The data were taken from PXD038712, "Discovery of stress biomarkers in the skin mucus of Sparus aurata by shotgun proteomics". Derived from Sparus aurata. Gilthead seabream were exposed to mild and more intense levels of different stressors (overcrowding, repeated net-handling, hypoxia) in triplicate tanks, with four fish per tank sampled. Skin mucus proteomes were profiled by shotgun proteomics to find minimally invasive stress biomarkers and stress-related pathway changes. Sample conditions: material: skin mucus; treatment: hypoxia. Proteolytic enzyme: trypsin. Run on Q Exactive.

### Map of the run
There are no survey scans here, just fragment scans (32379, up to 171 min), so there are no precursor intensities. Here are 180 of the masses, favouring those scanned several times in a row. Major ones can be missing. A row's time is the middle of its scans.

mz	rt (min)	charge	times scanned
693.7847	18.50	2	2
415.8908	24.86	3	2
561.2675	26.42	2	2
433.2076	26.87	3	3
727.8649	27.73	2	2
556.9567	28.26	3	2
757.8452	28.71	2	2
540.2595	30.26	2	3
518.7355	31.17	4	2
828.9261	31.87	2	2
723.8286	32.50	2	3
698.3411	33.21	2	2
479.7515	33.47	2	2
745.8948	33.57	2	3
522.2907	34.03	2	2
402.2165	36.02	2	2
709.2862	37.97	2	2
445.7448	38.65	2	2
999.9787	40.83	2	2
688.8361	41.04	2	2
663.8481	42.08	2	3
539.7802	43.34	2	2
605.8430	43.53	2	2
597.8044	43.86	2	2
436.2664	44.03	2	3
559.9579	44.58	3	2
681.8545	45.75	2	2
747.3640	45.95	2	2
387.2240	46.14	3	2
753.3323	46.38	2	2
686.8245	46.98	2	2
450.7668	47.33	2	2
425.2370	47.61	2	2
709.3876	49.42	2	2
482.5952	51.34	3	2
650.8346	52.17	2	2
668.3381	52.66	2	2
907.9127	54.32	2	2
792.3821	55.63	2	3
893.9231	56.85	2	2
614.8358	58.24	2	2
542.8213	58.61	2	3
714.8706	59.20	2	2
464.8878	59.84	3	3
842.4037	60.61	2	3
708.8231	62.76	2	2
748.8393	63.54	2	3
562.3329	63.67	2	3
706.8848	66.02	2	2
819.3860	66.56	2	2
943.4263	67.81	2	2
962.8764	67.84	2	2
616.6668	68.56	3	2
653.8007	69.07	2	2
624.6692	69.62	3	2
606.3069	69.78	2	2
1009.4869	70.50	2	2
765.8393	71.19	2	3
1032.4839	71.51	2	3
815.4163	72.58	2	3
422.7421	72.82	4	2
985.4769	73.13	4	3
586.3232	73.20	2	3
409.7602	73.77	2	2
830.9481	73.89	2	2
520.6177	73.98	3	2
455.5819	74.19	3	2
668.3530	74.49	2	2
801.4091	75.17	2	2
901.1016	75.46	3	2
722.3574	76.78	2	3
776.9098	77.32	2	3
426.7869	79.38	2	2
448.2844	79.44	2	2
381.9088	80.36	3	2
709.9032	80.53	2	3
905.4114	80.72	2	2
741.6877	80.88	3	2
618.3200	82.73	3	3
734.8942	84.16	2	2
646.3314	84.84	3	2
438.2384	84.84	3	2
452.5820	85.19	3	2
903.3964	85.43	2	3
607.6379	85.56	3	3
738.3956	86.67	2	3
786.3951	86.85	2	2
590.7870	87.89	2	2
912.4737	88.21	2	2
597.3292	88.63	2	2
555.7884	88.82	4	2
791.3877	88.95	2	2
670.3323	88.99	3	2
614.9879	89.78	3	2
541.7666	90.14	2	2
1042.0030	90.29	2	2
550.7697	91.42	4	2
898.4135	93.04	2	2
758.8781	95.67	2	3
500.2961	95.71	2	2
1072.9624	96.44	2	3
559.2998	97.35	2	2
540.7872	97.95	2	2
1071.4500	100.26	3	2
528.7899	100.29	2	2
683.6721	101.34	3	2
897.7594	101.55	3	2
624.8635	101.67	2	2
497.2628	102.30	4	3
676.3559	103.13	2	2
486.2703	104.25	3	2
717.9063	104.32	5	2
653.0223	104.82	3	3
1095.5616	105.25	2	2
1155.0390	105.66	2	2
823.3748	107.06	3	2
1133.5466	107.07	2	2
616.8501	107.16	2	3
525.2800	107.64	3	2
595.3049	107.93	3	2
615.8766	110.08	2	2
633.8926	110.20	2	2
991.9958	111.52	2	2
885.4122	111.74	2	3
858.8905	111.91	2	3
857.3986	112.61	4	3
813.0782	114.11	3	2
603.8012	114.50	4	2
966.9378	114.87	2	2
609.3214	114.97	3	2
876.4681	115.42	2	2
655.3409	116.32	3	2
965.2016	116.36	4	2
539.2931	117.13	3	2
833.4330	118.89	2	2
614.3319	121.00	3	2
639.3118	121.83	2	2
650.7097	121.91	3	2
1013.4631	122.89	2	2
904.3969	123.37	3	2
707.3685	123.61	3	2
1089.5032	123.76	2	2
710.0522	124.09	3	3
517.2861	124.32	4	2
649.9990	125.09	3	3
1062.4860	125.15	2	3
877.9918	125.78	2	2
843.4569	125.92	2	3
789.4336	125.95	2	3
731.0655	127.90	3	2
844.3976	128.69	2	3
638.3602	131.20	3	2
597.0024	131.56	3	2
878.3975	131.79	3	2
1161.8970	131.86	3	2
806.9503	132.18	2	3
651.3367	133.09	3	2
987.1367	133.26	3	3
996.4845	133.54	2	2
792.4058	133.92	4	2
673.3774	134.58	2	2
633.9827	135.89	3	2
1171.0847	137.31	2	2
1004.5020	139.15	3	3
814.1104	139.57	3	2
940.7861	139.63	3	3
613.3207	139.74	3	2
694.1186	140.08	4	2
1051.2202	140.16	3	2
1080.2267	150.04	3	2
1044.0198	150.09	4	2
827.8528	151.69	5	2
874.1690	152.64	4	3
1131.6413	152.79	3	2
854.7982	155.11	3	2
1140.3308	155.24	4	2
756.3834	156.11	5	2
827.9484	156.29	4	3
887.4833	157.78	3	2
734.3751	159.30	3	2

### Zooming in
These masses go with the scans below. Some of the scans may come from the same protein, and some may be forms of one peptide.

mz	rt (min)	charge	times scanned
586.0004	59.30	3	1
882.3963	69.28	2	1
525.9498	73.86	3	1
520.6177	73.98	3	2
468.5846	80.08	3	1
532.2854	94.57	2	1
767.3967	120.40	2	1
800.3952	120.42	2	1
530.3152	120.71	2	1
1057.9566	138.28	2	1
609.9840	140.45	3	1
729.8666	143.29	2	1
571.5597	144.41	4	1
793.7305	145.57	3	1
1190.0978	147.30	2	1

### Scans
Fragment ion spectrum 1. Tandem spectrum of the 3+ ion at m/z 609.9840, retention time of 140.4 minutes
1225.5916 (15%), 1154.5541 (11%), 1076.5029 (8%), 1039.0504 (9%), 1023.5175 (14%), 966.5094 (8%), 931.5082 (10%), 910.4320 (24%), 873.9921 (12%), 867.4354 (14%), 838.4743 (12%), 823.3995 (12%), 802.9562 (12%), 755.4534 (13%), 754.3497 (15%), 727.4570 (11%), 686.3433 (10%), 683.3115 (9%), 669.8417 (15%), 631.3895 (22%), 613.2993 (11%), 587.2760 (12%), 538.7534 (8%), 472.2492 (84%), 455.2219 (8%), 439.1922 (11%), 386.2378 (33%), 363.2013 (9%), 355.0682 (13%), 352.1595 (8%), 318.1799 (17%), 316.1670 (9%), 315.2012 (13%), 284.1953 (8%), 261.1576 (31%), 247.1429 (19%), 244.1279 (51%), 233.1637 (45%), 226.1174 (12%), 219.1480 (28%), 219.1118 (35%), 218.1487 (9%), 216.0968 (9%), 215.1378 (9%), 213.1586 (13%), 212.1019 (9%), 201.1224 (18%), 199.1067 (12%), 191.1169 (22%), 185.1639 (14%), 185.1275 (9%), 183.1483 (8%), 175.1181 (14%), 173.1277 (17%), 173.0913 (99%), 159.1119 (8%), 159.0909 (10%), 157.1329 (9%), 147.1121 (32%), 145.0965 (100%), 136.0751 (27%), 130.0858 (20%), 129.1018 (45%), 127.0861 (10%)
Peak annotations: y1 at 147.1121, y2 at 261.1576, y4 at 472.2492, y5 at 587.2760, y6 at 686.3433, y7 at 823.3995, y8 at 910.4320, y9 at 1023.5175, y10 at 1154.5541, y11 at 1225.5916, y11²⁺ at 613.2993, y12²⁺ at 669.8417, b2 at 173.0913, b3 at 244.1279, y1-H2O at 129.1018, y1-NH3 at 130.0858, y4-NH3 at 455.2219, b3-H2O at 226.1174, a2 at 145.0965, int(LA-CO) at 157.1329, int(LS-CO) at 173.1277, int(LA) at 185.1275, int(VL-CO) at 185.1639, int(AF-CO) at 191.1169, int(LS) at 201.1224, int(PN) at 212.1019, int(VL) at 213.1586, int(AF) at 219.1118, int(FV-CO) at 219.1480, int(FV) at 247.1429, int(VLA) at 284.1953, int(LAM) at 316.1670, int(AFV) at 318.1799, int(HVD) at 352.1595, int(SHVD) at 439.1922
Best candidate: TAAFVLAMLSHVDPNNK
Estimated confidence: high
Runners-up: none

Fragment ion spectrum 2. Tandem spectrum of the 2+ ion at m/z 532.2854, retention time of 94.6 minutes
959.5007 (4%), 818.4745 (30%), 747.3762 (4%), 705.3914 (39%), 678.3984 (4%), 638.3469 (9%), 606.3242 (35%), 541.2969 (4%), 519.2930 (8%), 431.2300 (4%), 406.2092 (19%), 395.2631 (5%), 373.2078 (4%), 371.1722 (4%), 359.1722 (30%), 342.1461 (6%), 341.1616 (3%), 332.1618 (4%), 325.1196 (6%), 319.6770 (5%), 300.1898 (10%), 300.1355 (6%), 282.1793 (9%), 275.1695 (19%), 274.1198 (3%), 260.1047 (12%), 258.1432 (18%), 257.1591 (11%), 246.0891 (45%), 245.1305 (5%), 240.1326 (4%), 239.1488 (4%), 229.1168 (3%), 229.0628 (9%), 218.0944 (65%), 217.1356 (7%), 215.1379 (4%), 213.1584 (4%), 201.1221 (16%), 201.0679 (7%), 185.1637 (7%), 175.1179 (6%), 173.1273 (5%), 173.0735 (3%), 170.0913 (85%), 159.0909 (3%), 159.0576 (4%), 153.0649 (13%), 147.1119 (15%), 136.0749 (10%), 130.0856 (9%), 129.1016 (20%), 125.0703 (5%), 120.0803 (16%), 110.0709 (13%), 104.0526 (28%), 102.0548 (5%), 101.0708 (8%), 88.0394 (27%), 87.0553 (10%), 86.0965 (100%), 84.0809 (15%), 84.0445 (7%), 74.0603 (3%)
Peak annotations: y1 at 147.1119, y2 at 275.1695, y3 at 406.2092, y4 at 519.2930, y5 at 606.3242, y6 at 705.3914, y7 at 818.4745, b2 at 246.0891, b3 at 359.1722, y1-H2O at 129.1016, y1-NH3 at 130.0856, y2-H2O at 257.1591, y2-NH3 at 258.1432, b2-NH3 at 229.0628, b3-H2O at 341.1616, b3-NH3 at 342.1461, a1 at 87.0553, a2 at 218.0944, int(SL-CO) at 173.1273, int(LV-CO) at 185.1637, int(SL) at 201.1221, int(LV) at 213.1584, int(ML-CO) at 217.1356, int(ML) at 245.1305, int(MQ) at 260.1047, int(LVS-H2O) at 282.1793, int(LVS) at 300.1898, int(SLM) at 332.1618, int(MLVS) at 431.2300, imm. Q-NH3 at 84.0445, imm. K-NH3 at 84.0809, imm. L/I at 86.0965, imm. Q at 101.0708, imm. M at 104.0526
Best candidate: NMLVSLMQK
Estimated confidence: high
Runners-up: none

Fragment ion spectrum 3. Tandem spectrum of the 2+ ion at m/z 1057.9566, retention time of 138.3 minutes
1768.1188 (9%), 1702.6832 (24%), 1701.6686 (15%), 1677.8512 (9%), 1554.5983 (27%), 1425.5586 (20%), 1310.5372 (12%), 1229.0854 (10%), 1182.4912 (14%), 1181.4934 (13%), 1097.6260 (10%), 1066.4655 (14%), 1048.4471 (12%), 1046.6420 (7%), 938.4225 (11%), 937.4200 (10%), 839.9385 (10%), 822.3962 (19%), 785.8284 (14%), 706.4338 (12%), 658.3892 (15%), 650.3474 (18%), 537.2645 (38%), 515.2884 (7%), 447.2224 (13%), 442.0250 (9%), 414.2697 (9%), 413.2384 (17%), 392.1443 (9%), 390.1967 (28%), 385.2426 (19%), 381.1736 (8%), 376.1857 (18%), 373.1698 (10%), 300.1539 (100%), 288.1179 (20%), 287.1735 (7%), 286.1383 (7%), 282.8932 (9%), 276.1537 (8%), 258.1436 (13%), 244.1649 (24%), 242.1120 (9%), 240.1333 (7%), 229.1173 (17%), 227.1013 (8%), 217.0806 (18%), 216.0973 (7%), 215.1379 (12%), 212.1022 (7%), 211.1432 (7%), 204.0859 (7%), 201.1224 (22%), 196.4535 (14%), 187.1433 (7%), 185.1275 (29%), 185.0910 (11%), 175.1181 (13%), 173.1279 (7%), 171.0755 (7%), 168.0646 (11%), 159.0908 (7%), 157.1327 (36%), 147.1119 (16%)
Peak annotations: y1 at 147.1119, y2 at 276.1537, y3 at 390.1967, y4 at 537.2645, y5 at 650.3474, y7 at 822.3962, y8 at 937.4200, y9 at 1066.4655, y10 at 1181.4934, y11 at 1310.5372, y12 at 1425.5586, y13 at 1554.5983, y14 at 1701.6686, b2 at 185.1275, b3 at 300.1539, b4 at 413.2384, b9 at 1048.4471, y2-H2O at 258.1436, y3-NH3 at 373.1698, a2 at 157.1327, a4 at 385.2426, int(ID-CO) at 201.1224, int(ID) at 229.1173, int(GDI) at 286.1383, int(DLF) at 376.1857, int(FED) at 392.1443, y8 isotope at 938.4225, y10 isotope at 1182.4912, y14 isotope at 1702.6832
Best candidate: AIDLFEDEDEDGDIFNEK at M+1
Estimated confidence: high
Runners-up: none

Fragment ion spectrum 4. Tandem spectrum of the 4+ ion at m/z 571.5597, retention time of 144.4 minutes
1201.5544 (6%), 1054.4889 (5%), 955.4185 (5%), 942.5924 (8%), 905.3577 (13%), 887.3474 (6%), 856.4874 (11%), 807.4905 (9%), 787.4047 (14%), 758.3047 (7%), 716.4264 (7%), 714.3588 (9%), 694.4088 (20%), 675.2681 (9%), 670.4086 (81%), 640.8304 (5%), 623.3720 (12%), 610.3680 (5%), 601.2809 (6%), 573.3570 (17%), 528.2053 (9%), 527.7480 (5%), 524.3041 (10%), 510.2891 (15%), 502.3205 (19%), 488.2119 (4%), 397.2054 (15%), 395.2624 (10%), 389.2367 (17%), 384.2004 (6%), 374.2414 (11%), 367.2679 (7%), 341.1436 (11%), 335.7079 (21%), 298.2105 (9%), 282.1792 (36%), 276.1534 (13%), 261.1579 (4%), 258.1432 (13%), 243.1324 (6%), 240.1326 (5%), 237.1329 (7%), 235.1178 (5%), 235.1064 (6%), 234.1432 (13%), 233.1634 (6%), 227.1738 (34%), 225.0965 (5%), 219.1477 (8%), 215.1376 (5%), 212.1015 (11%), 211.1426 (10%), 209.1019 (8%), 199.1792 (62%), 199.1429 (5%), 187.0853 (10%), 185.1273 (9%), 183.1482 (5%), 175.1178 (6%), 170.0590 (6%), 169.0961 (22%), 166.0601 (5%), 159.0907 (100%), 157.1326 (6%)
Peak annotations: y2 at 276.1534, y3 at 389.2367, y4 at 502.3205, y5 at 573.3570, y6 at 670.4086, y6²⁺ at 335.7079, y7 at 856.4874, b2 at 227.1738, b3 at 374.2414, b5 at 610.3680, b11²⁺ at 640.8304, b12²⁺ at 714.3588, y2-H2O at 258.1432, b9-H2O²⁺ at 510.2891, a2 at 199.1792, int(AL-CO) at 157.1326, int(PA) at 169.0961, int(AL) at 185.1273, int(PN) at 212.1015, int(LE-CO) at 215.1376, int(HS) at 225.0965, int(IF-CO) at 233.1634, int(VH) at 237.1329, int(LE) at 243.1324, int(IF) at 261.1579, int(PAL) at 282.1792, int(ALL) at 298.2105, int(PNE) at 341.1436, int(FVH) at 384.2004, int(PALL) at 395.2624, int(PNEF) at 488.2119, int(PALLE) at 524.3041, imm. W at 159.0907
Best candidate: LIFVHSKDPNEFWPALLEK
Estimated confidence: high
Runners-up: none

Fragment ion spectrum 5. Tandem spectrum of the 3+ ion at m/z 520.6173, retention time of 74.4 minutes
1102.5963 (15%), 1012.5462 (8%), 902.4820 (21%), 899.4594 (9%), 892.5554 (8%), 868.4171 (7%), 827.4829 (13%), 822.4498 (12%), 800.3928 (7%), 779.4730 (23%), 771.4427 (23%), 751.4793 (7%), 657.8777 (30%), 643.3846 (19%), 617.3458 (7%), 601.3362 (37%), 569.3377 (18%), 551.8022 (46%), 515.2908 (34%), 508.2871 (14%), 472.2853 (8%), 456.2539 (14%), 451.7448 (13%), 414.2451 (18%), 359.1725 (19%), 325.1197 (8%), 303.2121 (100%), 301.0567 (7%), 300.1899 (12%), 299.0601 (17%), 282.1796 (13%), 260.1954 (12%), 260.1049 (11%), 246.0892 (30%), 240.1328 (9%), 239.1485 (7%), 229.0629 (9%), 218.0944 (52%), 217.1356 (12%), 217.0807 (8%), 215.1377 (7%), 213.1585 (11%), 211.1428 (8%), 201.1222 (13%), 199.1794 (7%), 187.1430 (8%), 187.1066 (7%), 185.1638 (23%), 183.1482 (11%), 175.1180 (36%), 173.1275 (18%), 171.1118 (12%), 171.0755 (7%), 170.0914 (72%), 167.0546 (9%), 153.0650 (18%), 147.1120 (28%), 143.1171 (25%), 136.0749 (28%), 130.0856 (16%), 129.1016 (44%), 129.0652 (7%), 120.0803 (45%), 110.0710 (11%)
Against scan 2, this peptide measures about 496.27 Da heavier. Recurring here: that scan's b2 and b3. Moved by the same mass: scan 2's y1 to 643.3846 (y5 here), y2 to 771.4427 (y6 here), y3 to 902.4820 (y7 here), y5 to 1102.5963 (y9 here).
Peak annotations: y1 at 175.1180, y2 at 303.2121, y4 at 515.2908, y5 at 643.3846, y6 at 771.4427, y7 at 902.4820, y7²⁺ at 451.7448, y8²⁺ at 508.2871, y9 at 1102.5963, y9²⁺ at 551.8022, y10²⁺ at 601.3362, y11²⁺ at 657.8777, b2 at 246.0892, b3 at 359.1725, b2-NH3 at 229.0629, a2 at 218.0944, int(SL-CO) at 173.1275, int(LV-CO) at 185.1638, int(VS) at 187.1066, int(SL) at 201.1222, int(LV) at 213.1585, int(MQ) at 260.1049, int(LVS-H2O) at 282.1796, int(LVS) at 300.1899
Best candidate: NMLVSLMQKPDKR
Estimated confidence: high
Runners-up: none

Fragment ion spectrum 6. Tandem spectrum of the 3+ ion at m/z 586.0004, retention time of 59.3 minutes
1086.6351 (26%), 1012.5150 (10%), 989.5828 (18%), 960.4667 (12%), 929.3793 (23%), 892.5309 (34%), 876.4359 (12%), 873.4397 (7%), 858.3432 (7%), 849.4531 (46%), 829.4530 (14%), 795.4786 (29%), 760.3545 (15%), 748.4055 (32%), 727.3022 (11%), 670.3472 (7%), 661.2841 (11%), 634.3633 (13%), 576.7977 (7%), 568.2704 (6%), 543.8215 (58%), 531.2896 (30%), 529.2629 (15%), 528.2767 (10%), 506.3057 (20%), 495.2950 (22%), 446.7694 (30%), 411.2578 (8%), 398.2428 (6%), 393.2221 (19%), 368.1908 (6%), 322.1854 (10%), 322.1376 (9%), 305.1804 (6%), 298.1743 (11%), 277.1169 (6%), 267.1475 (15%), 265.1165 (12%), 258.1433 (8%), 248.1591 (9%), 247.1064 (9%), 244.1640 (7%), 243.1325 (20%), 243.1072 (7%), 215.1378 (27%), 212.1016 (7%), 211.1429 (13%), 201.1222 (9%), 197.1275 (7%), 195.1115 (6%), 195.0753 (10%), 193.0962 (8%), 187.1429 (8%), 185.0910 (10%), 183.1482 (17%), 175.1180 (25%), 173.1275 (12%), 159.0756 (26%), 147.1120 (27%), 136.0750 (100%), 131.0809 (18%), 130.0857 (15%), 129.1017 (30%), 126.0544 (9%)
Peak annotations: y1 at 147.1120, y2 at 244.1640, y7 at 795.4786, y7²⁺ at 398.2428, y8 at 892.5309, y8²⁺ at 446.7694, y9 at 989.5828, y9²⁺ at 495.2950, y10 at 1086.6351, y10²⁺ at 543.8215, b2 at 159.0756, b3 at 258.1433, b8 at 670.3472, y1-H2O at 129.1017, y1-NH3 at 130.0857, b16-NH3²⁺ at 748.4055, a2 at 131.0809, int(NGA) at 243.1072
Best candidate: SAVNGAGLPPPPANLRPK
Estimated confidence: fairly high
Runners-up: none
Probable co-eluting peptide: TGYTNQLAFR (2+), giving y1 at 175.1180, b3 at 322.1376, y2 at 322.1854, y3 at 393.2221, y4 at 506.3057, y5 at 634.3633, y7 at 849.4531, y8 at 1012.5150

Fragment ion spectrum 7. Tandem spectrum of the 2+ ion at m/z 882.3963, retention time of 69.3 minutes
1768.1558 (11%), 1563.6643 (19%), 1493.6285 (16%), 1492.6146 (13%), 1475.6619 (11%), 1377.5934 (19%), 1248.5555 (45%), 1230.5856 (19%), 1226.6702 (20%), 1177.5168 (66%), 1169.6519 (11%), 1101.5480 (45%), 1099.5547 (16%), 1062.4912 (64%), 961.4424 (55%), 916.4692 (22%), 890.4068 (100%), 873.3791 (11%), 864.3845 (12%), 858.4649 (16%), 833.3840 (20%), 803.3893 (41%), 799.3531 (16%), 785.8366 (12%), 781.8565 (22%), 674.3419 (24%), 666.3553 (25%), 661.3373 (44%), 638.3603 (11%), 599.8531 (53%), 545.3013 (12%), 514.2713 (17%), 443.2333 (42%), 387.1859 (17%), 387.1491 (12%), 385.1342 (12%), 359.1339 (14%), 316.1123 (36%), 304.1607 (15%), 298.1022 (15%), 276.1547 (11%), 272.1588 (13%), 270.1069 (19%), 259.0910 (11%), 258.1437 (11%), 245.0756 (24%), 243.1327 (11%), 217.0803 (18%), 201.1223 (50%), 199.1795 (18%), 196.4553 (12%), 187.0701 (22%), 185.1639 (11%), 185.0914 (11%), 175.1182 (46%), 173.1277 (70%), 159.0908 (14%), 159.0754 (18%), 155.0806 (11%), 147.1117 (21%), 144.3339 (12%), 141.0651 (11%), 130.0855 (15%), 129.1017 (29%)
Peak annotations: y1 at 175.1182, y4 at 443.2333, y5 at 514.2713, y6 at 661.3373, y8 at 833.3840, y9 at 890.4068, y10 at 961.4424, y11 at 1062.4912, y12 at 1177.5168, y13 at 1248.5555, y14 at 1377.5934, y15 at 1492.6146, y16 at 1563.6643, b2 at 201.1223, b3 at 272.1588, b4 at 387.1859, a2 at 173.1277, parent-H2O²⁺ at 873.3791, int(GP) at 155.0806, int(AD) at 187.0701, int(DT) at 217.0803, int(DE) at 245.0756, int(ADE-H2O) at 298.1022, int(ADE) at 316.1123, int(ADEA) at 387.1491, y15 isotope at 1493.6285
Best candidate: SIADEADTAGGDFAGPNR
Estimated confidence: high
Runners-up: none
Probable co-eluting peptide: ASEDEEGQLEEQIER (2+), giving b2 at 159.0754, y2 at 304.1607, y4 at 545.3013, y5 at 674.3419, y6 at 803.3893, y7 at 916.4692, y9 at 1101.5480, y10 at 1230.5856

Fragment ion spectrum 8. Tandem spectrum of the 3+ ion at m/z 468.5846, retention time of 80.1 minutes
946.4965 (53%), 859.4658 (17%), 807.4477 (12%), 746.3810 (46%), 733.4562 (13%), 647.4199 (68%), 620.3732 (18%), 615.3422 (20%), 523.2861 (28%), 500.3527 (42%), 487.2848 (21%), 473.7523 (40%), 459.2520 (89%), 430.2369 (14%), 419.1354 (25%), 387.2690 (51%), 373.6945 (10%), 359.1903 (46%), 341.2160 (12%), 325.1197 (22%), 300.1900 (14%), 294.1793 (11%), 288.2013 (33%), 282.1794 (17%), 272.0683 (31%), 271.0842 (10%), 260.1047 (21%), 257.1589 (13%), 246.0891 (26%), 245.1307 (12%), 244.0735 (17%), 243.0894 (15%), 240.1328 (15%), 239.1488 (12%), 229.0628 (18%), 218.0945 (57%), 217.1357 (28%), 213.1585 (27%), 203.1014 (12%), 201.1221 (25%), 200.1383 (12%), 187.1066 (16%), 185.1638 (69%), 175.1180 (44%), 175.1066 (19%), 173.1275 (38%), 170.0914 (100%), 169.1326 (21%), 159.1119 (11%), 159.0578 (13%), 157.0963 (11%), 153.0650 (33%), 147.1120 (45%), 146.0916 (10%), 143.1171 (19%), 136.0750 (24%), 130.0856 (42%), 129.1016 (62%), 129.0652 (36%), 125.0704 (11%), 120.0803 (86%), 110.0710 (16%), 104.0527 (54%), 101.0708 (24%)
Compared with scan 5, this peptide measures about 156.10 Da lighter. The peaks in common include scan 5's b2. Shifted by that mass: scan 5's y2 to 147.1120 (y1 here), y4 to 359.1903 (y3 here), y5 to 487.2848 (y4 here), y6 to 615.3422 (y5 here), y7 to 746.3810 (y6 here).
Peak annotations: y1 at 147.1120, y3 at 359.1903, y4 at 487.2848, y5 at 615.3422, y6 at 746.3810, y6²⁺ at 373.6945, y7 at 859.4658, y7²⁺ at 430.2369, y8 at 946.4965, y8²⁺ at 473.7523, b2 at 246.0891, y1-H2O at 129.1016, y1-NH3 at 130.0856, b2-NH3 at 229.0628, a2 at 218.0945, int(LVS-H2O) at 282.1794, int(LVS) at 300.1900, imm. Q at 101.0708, imm. M at 104.0527
Best candidate: NMLVSLMQKPDK
Estimated confidence: high
Runners-up: none

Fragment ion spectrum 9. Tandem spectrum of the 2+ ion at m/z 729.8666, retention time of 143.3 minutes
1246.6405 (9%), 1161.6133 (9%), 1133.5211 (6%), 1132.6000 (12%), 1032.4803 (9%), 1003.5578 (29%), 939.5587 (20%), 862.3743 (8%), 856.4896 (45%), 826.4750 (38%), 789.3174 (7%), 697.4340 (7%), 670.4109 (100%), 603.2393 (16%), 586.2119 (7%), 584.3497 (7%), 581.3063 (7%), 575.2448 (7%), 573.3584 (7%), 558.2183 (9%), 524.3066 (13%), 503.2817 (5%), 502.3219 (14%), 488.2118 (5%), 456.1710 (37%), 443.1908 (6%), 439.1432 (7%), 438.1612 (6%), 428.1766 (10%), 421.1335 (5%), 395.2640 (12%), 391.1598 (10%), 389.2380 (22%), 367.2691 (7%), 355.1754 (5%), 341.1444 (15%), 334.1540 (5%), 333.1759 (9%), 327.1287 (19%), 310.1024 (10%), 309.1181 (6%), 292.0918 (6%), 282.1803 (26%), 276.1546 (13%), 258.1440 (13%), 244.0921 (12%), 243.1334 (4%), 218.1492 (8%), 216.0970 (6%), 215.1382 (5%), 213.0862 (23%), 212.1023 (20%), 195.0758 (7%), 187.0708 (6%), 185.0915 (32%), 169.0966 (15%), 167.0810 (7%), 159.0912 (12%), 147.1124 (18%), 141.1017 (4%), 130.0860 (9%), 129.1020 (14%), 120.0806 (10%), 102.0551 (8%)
Against scan 4, the neutral mass is about 824.49 Da lighter. Recurring here: that scan's y2, y3, y4, y5, y6 and y7.
Peak annotations: y1 at 147.1124, y2 at 276.1546, y3 at 389.2380, y4 at 502.3219, y5 at 573.3584, y6 at 670.4109, y7 at 856.4896, y8 at 1003.5578, y9 at 1132.6000, y10 at 1246.6405, b2 at 213.0862, b3 at 327.1287, b4 at 456.1710, b5 at 603.2393, b6 at 789.3174, y1-H2O at 129.1020, y1-NH3 at 130.0860, y2-H2O at 258.1440, b2-H2O at 195.0758, b3-H2O at 309.1181, b3-NH3 at 310.1024, b4-H2O at 438.1612, b4-NH3 at 439.1432, b5-NH3 at 586.2119, a2 at 185.0915, a4 at 428.1766, a5 at 575.2448, int(PA-CO) at 141.1017, int(PA) at 169.0966, int(PN) at 212.1023, int(LE-CO) at 215.1382, int(NE-CO) at 216.0970, int(LE) at 243.1334, int(NE) at 244.0921, int(PAL) at 282.1803, int(FW) at 334.1540, int(PNE) at 341.1444, int(WPA) at 355.1754, int(NEF) at 391.1598, int(PALL) at 395.2640, int(PNEF) at 488.2118, int(PALLE) at 524.3066, imm. E at 102.0551, imm. F at 120.0806, imm. W at 159.0912
Best candidate: DPNEFWPALLEK
Estimated confidence: high
Runners-up: none
Probable co-eluting peptide: RILNSLELLTGLDEDAVDAK (3+), giving y2 at 218.1492, y3 at 333.1759, y5 at 503.2817, b5 at 584.3497, b6 at 697.4340, b7 at 826.4750, y8 at 862.3743, b8 at 939.5587, y10 at 1032.4803, y11 at 1133.5211

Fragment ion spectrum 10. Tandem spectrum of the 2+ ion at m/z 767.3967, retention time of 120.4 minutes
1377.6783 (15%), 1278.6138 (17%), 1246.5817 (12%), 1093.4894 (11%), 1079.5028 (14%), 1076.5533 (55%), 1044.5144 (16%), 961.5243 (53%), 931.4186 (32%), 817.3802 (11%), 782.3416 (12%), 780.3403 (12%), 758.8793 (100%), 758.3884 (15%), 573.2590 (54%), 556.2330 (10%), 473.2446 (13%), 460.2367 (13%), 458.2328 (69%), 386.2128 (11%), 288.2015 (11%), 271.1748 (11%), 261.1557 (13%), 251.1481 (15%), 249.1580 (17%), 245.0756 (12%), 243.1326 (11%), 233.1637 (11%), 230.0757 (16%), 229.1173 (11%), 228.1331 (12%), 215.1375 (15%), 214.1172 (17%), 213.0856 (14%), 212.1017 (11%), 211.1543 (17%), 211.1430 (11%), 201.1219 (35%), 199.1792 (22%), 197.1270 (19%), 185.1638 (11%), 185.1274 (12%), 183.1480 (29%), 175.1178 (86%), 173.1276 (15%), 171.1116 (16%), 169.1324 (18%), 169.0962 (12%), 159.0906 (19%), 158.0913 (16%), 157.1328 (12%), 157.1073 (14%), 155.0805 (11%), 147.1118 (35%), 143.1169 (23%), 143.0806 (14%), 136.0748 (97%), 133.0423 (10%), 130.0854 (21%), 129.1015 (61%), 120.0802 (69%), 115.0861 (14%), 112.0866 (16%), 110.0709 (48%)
Peak annotations: y1 at 175.1178, y2 at 288.2015, y8 at 961.5243, y9 at 1076.5533, y11 at 1278.6138, y12 at 1377.6783, b4 at 458.2328, b5 at 573.2590, b7 at 817.3802, b8 at 931.4186, b9 at 1044.5144, b11 at 1246.5817, y1-H2O at 157.1073, y1-NH3 at 158.0913, y2-NH3 at 271.1748, b5-NH3 at 556.2330, parent-H2O²⁺ at 758.3884, parent-NH3²⁺ at 758.8793, imm. R-NH3 at 112.0866
Best candidate: RVSDDMLNLMALR
Estimated confidence: high
Runners-up: none

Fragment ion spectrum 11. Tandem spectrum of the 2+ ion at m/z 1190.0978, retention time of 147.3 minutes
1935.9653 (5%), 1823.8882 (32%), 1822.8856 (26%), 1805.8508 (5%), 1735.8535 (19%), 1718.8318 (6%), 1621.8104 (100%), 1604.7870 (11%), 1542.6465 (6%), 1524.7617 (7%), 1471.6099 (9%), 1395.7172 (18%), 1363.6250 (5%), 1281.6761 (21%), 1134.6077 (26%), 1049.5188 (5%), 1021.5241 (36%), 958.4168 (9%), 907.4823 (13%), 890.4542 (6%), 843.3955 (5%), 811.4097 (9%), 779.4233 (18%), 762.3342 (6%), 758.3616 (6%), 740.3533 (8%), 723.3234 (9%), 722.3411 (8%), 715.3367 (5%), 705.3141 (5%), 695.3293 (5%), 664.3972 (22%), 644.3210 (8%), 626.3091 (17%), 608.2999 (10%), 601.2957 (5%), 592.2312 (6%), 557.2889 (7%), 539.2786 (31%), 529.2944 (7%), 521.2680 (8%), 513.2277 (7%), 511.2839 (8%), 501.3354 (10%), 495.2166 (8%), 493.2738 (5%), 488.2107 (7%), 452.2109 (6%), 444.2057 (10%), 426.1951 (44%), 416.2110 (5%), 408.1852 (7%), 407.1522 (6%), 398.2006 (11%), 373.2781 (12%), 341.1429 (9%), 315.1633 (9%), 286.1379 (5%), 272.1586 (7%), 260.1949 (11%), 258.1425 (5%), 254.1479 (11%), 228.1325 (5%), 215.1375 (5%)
Peak annotations: y2 at 260.1949, y3 at 373.2781, y4 at 501.3354, y5 at 664.3972, y6 at 779.4233, y7 at 907.4823, y8 at 1021.5241, y9 at 1134.6077, y10 at 1281.6761, y11 at 1395.7172, y12 at 1524.7617, y13 at 1621.8104, y13²⁺ at 811.4097, y14 at 1735.8535, y15 at 1822.8856, y16 at 1935.9653, b3 at 286.1379, b5 at 444.2057, b6 at 557.2889, b7 at 644.3210, b8 at 758.3616, y7-NH3 at 890.4542, y13-NH3 at 1604.7870, y14-NH3 at 1718.8318, y15-NH3 at 1805.8508, b5-H2O at 426.1951, b6-H2O at 539.2786, b7-H2O at 626.3091, b8-H2O at 740.3533, a3 at 258.1425, a5 at 416.2110, a6 at 529.2944, int(TL) at 215.1375, int(LN) at 228.1325, int(LGT-H2O) at 254.1479, int(LGT) at 272.1586, int(LSN) at 315.1633, int(NPE) at 341.1429, int(QDY) at 407.1522, int(PENF) at 488.2107, int(PENFL) at 601.2957, int(PENFLN) at 715.3367, y15 isotope at 1823.8882
Best candidate: DGLGTLSNPENFLNQDYQLLK
Estimated confidence: high
Runners-up: none

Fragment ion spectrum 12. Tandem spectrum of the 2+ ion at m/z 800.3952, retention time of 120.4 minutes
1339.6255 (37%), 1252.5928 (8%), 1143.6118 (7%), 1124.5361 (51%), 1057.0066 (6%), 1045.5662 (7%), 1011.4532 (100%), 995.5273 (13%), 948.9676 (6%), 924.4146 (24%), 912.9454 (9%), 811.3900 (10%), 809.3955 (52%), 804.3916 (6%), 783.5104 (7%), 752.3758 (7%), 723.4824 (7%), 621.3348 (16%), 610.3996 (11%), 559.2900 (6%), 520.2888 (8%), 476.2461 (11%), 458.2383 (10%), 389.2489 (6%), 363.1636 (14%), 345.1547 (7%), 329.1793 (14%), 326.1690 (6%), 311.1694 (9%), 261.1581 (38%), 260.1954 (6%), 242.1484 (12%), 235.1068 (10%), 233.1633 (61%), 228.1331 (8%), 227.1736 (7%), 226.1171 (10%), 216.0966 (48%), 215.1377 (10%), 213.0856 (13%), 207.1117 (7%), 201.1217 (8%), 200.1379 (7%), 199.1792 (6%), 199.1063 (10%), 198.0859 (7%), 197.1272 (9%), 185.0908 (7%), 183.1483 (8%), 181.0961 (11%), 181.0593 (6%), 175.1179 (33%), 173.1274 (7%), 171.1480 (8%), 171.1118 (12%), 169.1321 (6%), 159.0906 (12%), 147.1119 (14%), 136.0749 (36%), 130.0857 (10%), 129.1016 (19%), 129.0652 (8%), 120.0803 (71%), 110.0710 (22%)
Peak annotations: y1 at 175.1179, y3 at 389.2489, y4 at 520.2888, y5 at 621.3348, y6 at 752.3758, y7 at 809.3955, y8 at 924.4146, y9 at 1011.4532, y10 at 1124.5361, y11 at 1252.5928, y12 at 1339.6255, b2 at 261.1581, b4 at 476.2461, b4-H2O at 458.2383, a2 at 233.1633, int(LS-CO) at 173.1274, int(TL-H2O) at 197.1272, int(SQ-H2O) at 198.0859, int(LS) at 201.1217, int(FS-CO) at 207.1117, int(TL) at 215.1377, int(SQ) at 216.0966, int(FS) at 235.1068, int(QL) at 242.1484, int(SQL-H2O) at 311.1694, int(SQL) at 329.1793, int(FSQ-H2O) at 345.1547, int(FSQ) at 363.1636, imm. F at 120.0803
Best candidate: IFSQLSDGMTMTLR
Estimated confidence: high
Runners-up: none

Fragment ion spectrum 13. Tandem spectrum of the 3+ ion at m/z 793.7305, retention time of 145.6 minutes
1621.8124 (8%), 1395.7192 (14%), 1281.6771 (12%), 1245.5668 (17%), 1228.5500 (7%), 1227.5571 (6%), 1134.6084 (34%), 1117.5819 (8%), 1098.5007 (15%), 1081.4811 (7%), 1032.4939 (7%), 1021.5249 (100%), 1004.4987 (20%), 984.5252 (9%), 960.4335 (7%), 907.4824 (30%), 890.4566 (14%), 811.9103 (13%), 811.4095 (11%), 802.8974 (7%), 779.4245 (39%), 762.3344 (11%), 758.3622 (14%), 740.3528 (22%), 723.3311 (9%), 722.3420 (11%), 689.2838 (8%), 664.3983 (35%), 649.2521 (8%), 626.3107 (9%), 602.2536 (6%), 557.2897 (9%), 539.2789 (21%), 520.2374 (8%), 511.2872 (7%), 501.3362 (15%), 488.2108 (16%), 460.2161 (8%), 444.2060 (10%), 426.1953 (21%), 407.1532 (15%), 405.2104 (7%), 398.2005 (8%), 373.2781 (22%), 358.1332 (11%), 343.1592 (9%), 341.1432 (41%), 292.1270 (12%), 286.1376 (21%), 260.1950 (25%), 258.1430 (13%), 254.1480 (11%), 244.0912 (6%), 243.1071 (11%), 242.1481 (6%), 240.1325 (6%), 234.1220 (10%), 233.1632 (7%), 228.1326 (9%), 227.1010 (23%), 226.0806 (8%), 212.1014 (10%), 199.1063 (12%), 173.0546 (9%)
Same neutral mass as scan 11, in a different charge state, but 2 min earlier. The peaks in common include scan 11's y6, y7, y8, y9, y10, y11, y13 and y13²⁺.
Peak annotations: y2 at 260.1950, y3 at 373.2781, y4 at 501.3362, y5 at 664.3983, y6 at 779.4245, y7 at 907.4824, y8 at 1021.5249, y9 at 1134.6084, y10 at 1281.6771, y11 at 1395.7192, y13 at 1621.8124, y13²⁺ at 811.4095, b2 at 173.0546, b3 at 286.1376, b4 at 343.1592, b5 at 444.2060, b6 at 557.2897, b8 at 758.3622, b11 at 1098.5007, b12 at 1245.5668, y7-NH3 at 890.4566, y8-NH3 at 1004.4987, y9-NH3 at 1117.5819, y13-NH3²⁺ at 802.8974, b5-H2O at 426.1953, b6-H2O at 539.2789, b7-H2O at 626.3107, b8-H2O at 740.3528, b11-NH3 at 1081.4811, b12-H2O at 1227.5571, b12-NH3 at 1228.5500, a3 at 258.1430, int(PE-CO) at 199.1063, int(NP) at 212.1014, int(EN-H2O) at 226.0806, int(PE) at 227.1010, int(LN) at 228.1326, int(QL) at 242.1481, int(NQ) at 243.1071, int(EN) at 244.0912, int(YQ) at 292.1270, int(NPE) at 341.1432, int(NQD) at 358.1332, int(YQL) at 405.2104, int(QDY) at 407.1532, int(PENF) at 488.2108, int(DYQL) at 520.2374, y13²⁺ isotope at 811.9103
Best candidate: DGLGTLSNPENFLNQDYQLLK
Estimated confidence: high
Runners-up: none

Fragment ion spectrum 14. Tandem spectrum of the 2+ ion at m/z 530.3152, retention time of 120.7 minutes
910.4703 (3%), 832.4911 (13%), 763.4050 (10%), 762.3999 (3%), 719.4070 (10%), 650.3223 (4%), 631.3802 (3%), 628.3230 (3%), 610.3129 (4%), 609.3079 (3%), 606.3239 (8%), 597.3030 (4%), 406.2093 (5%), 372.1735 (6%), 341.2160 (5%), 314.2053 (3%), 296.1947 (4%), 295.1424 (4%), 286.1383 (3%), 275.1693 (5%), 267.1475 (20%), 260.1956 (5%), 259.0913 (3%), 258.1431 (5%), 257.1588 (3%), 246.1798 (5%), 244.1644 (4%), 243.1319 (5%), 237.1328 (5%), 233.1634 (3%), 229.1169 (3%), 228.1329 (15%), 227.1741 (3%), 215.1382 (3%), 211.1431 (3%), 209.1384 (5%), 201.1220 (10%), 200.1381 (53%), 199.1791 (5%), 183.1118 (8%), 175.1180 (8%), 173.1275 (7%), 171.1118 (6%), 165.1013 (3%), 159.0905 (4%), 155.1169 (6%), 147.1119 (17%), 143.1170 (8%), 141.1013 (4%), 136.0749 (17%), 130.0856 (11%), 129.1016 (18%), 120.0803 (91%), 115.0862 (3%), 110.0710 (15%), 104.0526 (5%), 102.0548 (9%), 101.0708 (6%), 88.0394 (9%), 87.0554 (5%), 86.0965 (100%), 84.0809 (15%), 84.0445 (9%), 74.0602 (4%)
Peak annotations: y1 at 147.1119, y2 at 275.1693, y3 at 406.2093, y5 at 606.3239, y6 at 719.4070, y7 at 832.4911, b2 at 228.1329, b3 at 341.2160, y1-H2O at 129.1016, y1-NH3 at 130.0856, y2-H2O at 257.1588, y2-NH3 at 258.1431, a1 at 87.0554, a2 at 200.1381, int(LLS-H2O) at 296.1947, int(LLS) at 314.2053, imm. Q-NH3 at 84.0445, imm. K-NH3 at 84.0809, imm. L/I at 86.0965, imm. Q at 101.0708, imm. M at 104.0526
Best candidate: NILLSLMQK
Estimated confidence: high
Runners-up: none

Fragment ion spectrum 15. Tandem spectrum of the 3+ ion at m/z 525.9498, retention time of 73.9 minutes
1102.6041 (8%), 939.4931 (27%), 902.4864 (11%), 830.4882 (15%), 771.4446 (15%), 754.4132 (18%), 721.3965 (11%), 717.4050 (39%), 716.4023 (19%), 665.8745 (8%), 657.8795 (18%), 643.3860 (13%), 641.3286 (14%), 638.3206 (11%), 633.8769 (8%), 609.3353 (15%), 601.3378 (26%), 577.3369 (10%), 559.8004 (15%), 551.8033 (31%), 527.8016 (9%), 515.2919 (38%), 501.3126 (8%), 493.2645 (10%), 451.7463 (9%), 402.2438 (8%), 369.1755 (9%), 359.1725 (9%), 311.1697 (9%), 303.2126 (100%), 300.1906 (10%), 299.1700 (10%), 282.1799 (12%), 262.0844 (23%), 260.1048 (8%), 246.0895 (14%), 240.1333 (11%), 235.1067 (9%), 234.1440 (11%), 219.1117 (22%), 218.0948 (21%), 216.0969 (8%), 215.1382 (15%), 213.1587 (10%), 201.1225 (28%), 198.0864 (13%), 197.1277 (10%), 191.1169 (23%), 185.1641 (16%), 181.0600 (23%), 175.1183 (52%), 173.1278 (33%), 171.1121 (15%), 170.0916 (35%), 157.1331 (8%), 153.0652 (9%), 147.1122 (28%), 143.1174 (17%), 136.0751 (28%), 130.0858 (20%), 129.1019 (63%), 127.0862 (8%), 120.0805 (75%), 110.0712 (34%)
Relative to scan 5, the neutral mass is about 16.00 Da heavier. Recurring here: that scan's y5, y6, y7, y7²⁺, y9, y9²⁺, y10²⁺ and y11²⁺. Shifted by that mass: scan 5's b2 to 262.0844.
Peak annotations: y1 at 175.1183, y2 at 303.2126, y4 at 515.2919, y5 at 643.3860, y6 at 771.4446, y7 at 902.4864, y7²⁺ at 451.7463, y9 at 1102.6041, y9²⁺ at 551.8033, y10²⁺ at 601.3378, y11²⁺ at 657.8795, b2 at 262.0844, y6-NH3 at 754.4132, b2-CH4SO at 198.0864, b3-CH4SO at 311.1697, int(LVS-H2O) at 282.1799, int(LVS) at 300.1906
Best candidate: NM(ox)LVSLMQKPDKR
Estimated confidence: high
Runners-up: none

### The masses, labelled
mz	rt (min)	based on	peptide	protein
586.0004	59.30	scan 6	SAVNGAGLPPPPANLRPK	GIPC2
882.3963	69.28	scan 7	SIADEADTAGGDFAGPNR	washc2c
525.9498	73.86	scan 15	NM(ox)LVSLMQKPDKR	Zgc:136872 (A0A671WTC6)
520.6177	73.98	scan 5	NMLVSLMQKPDKR	Zgc:136872 (A0A671WTC6)
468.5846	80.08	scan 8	NMLVSLMQKPDK	Zgc:136872 (A0A671WTC6)
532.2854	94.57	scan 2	NMLVSLMQK	Zgc:136872 (A0A671WTC6)
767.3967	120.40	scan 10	RVSDDMLNLMALR	Zgc:136872 (A0A671WTC6)
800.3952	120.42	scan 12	IFSQLSDGMTMTLR	Zgc:136872 (A0A671WTC6)
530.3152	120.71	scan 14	NILLSLMQK	a variant or close relative of Zgc:136872 (A0A671WTC6)
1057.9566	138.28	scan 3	AIDLFEDEDEDGDIFNEK at M+1	washc2c
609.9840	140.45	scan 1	TAAFVLAMLSHVDPNNK	DDX19B
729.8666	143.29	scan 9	DPNEFWPALLEK	Zgc:136872 (A0A671WTC6)
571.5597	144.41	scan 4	LIFVHSKDPNEFWPALLEK	Zgc:136872 (A0A671WTC6)
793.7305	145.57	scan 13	DGLGTLSNPENFLNQDYQLLK	Zgc:136872 (A0A671WTC6)
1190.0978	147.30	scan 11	DGLGTLSNPENFLNQDYQLLK	Zgc:136872 (A0A671WTC6)

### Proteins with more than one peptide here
- Scans 2, 4, 5, 8, 9, 10, 11, 12, 13, 14 and 15: 9 peptides of Zgc:136872 (LOC115565930, A0A671WTC6) or of its close relatives.
- Scans 3 and 7: 2 peptides of WASH complex subunit 2-like (washc2c, A0A671YUX0). These scans cover residues 1803-1820 and 2442-2459 of its 2753 residues.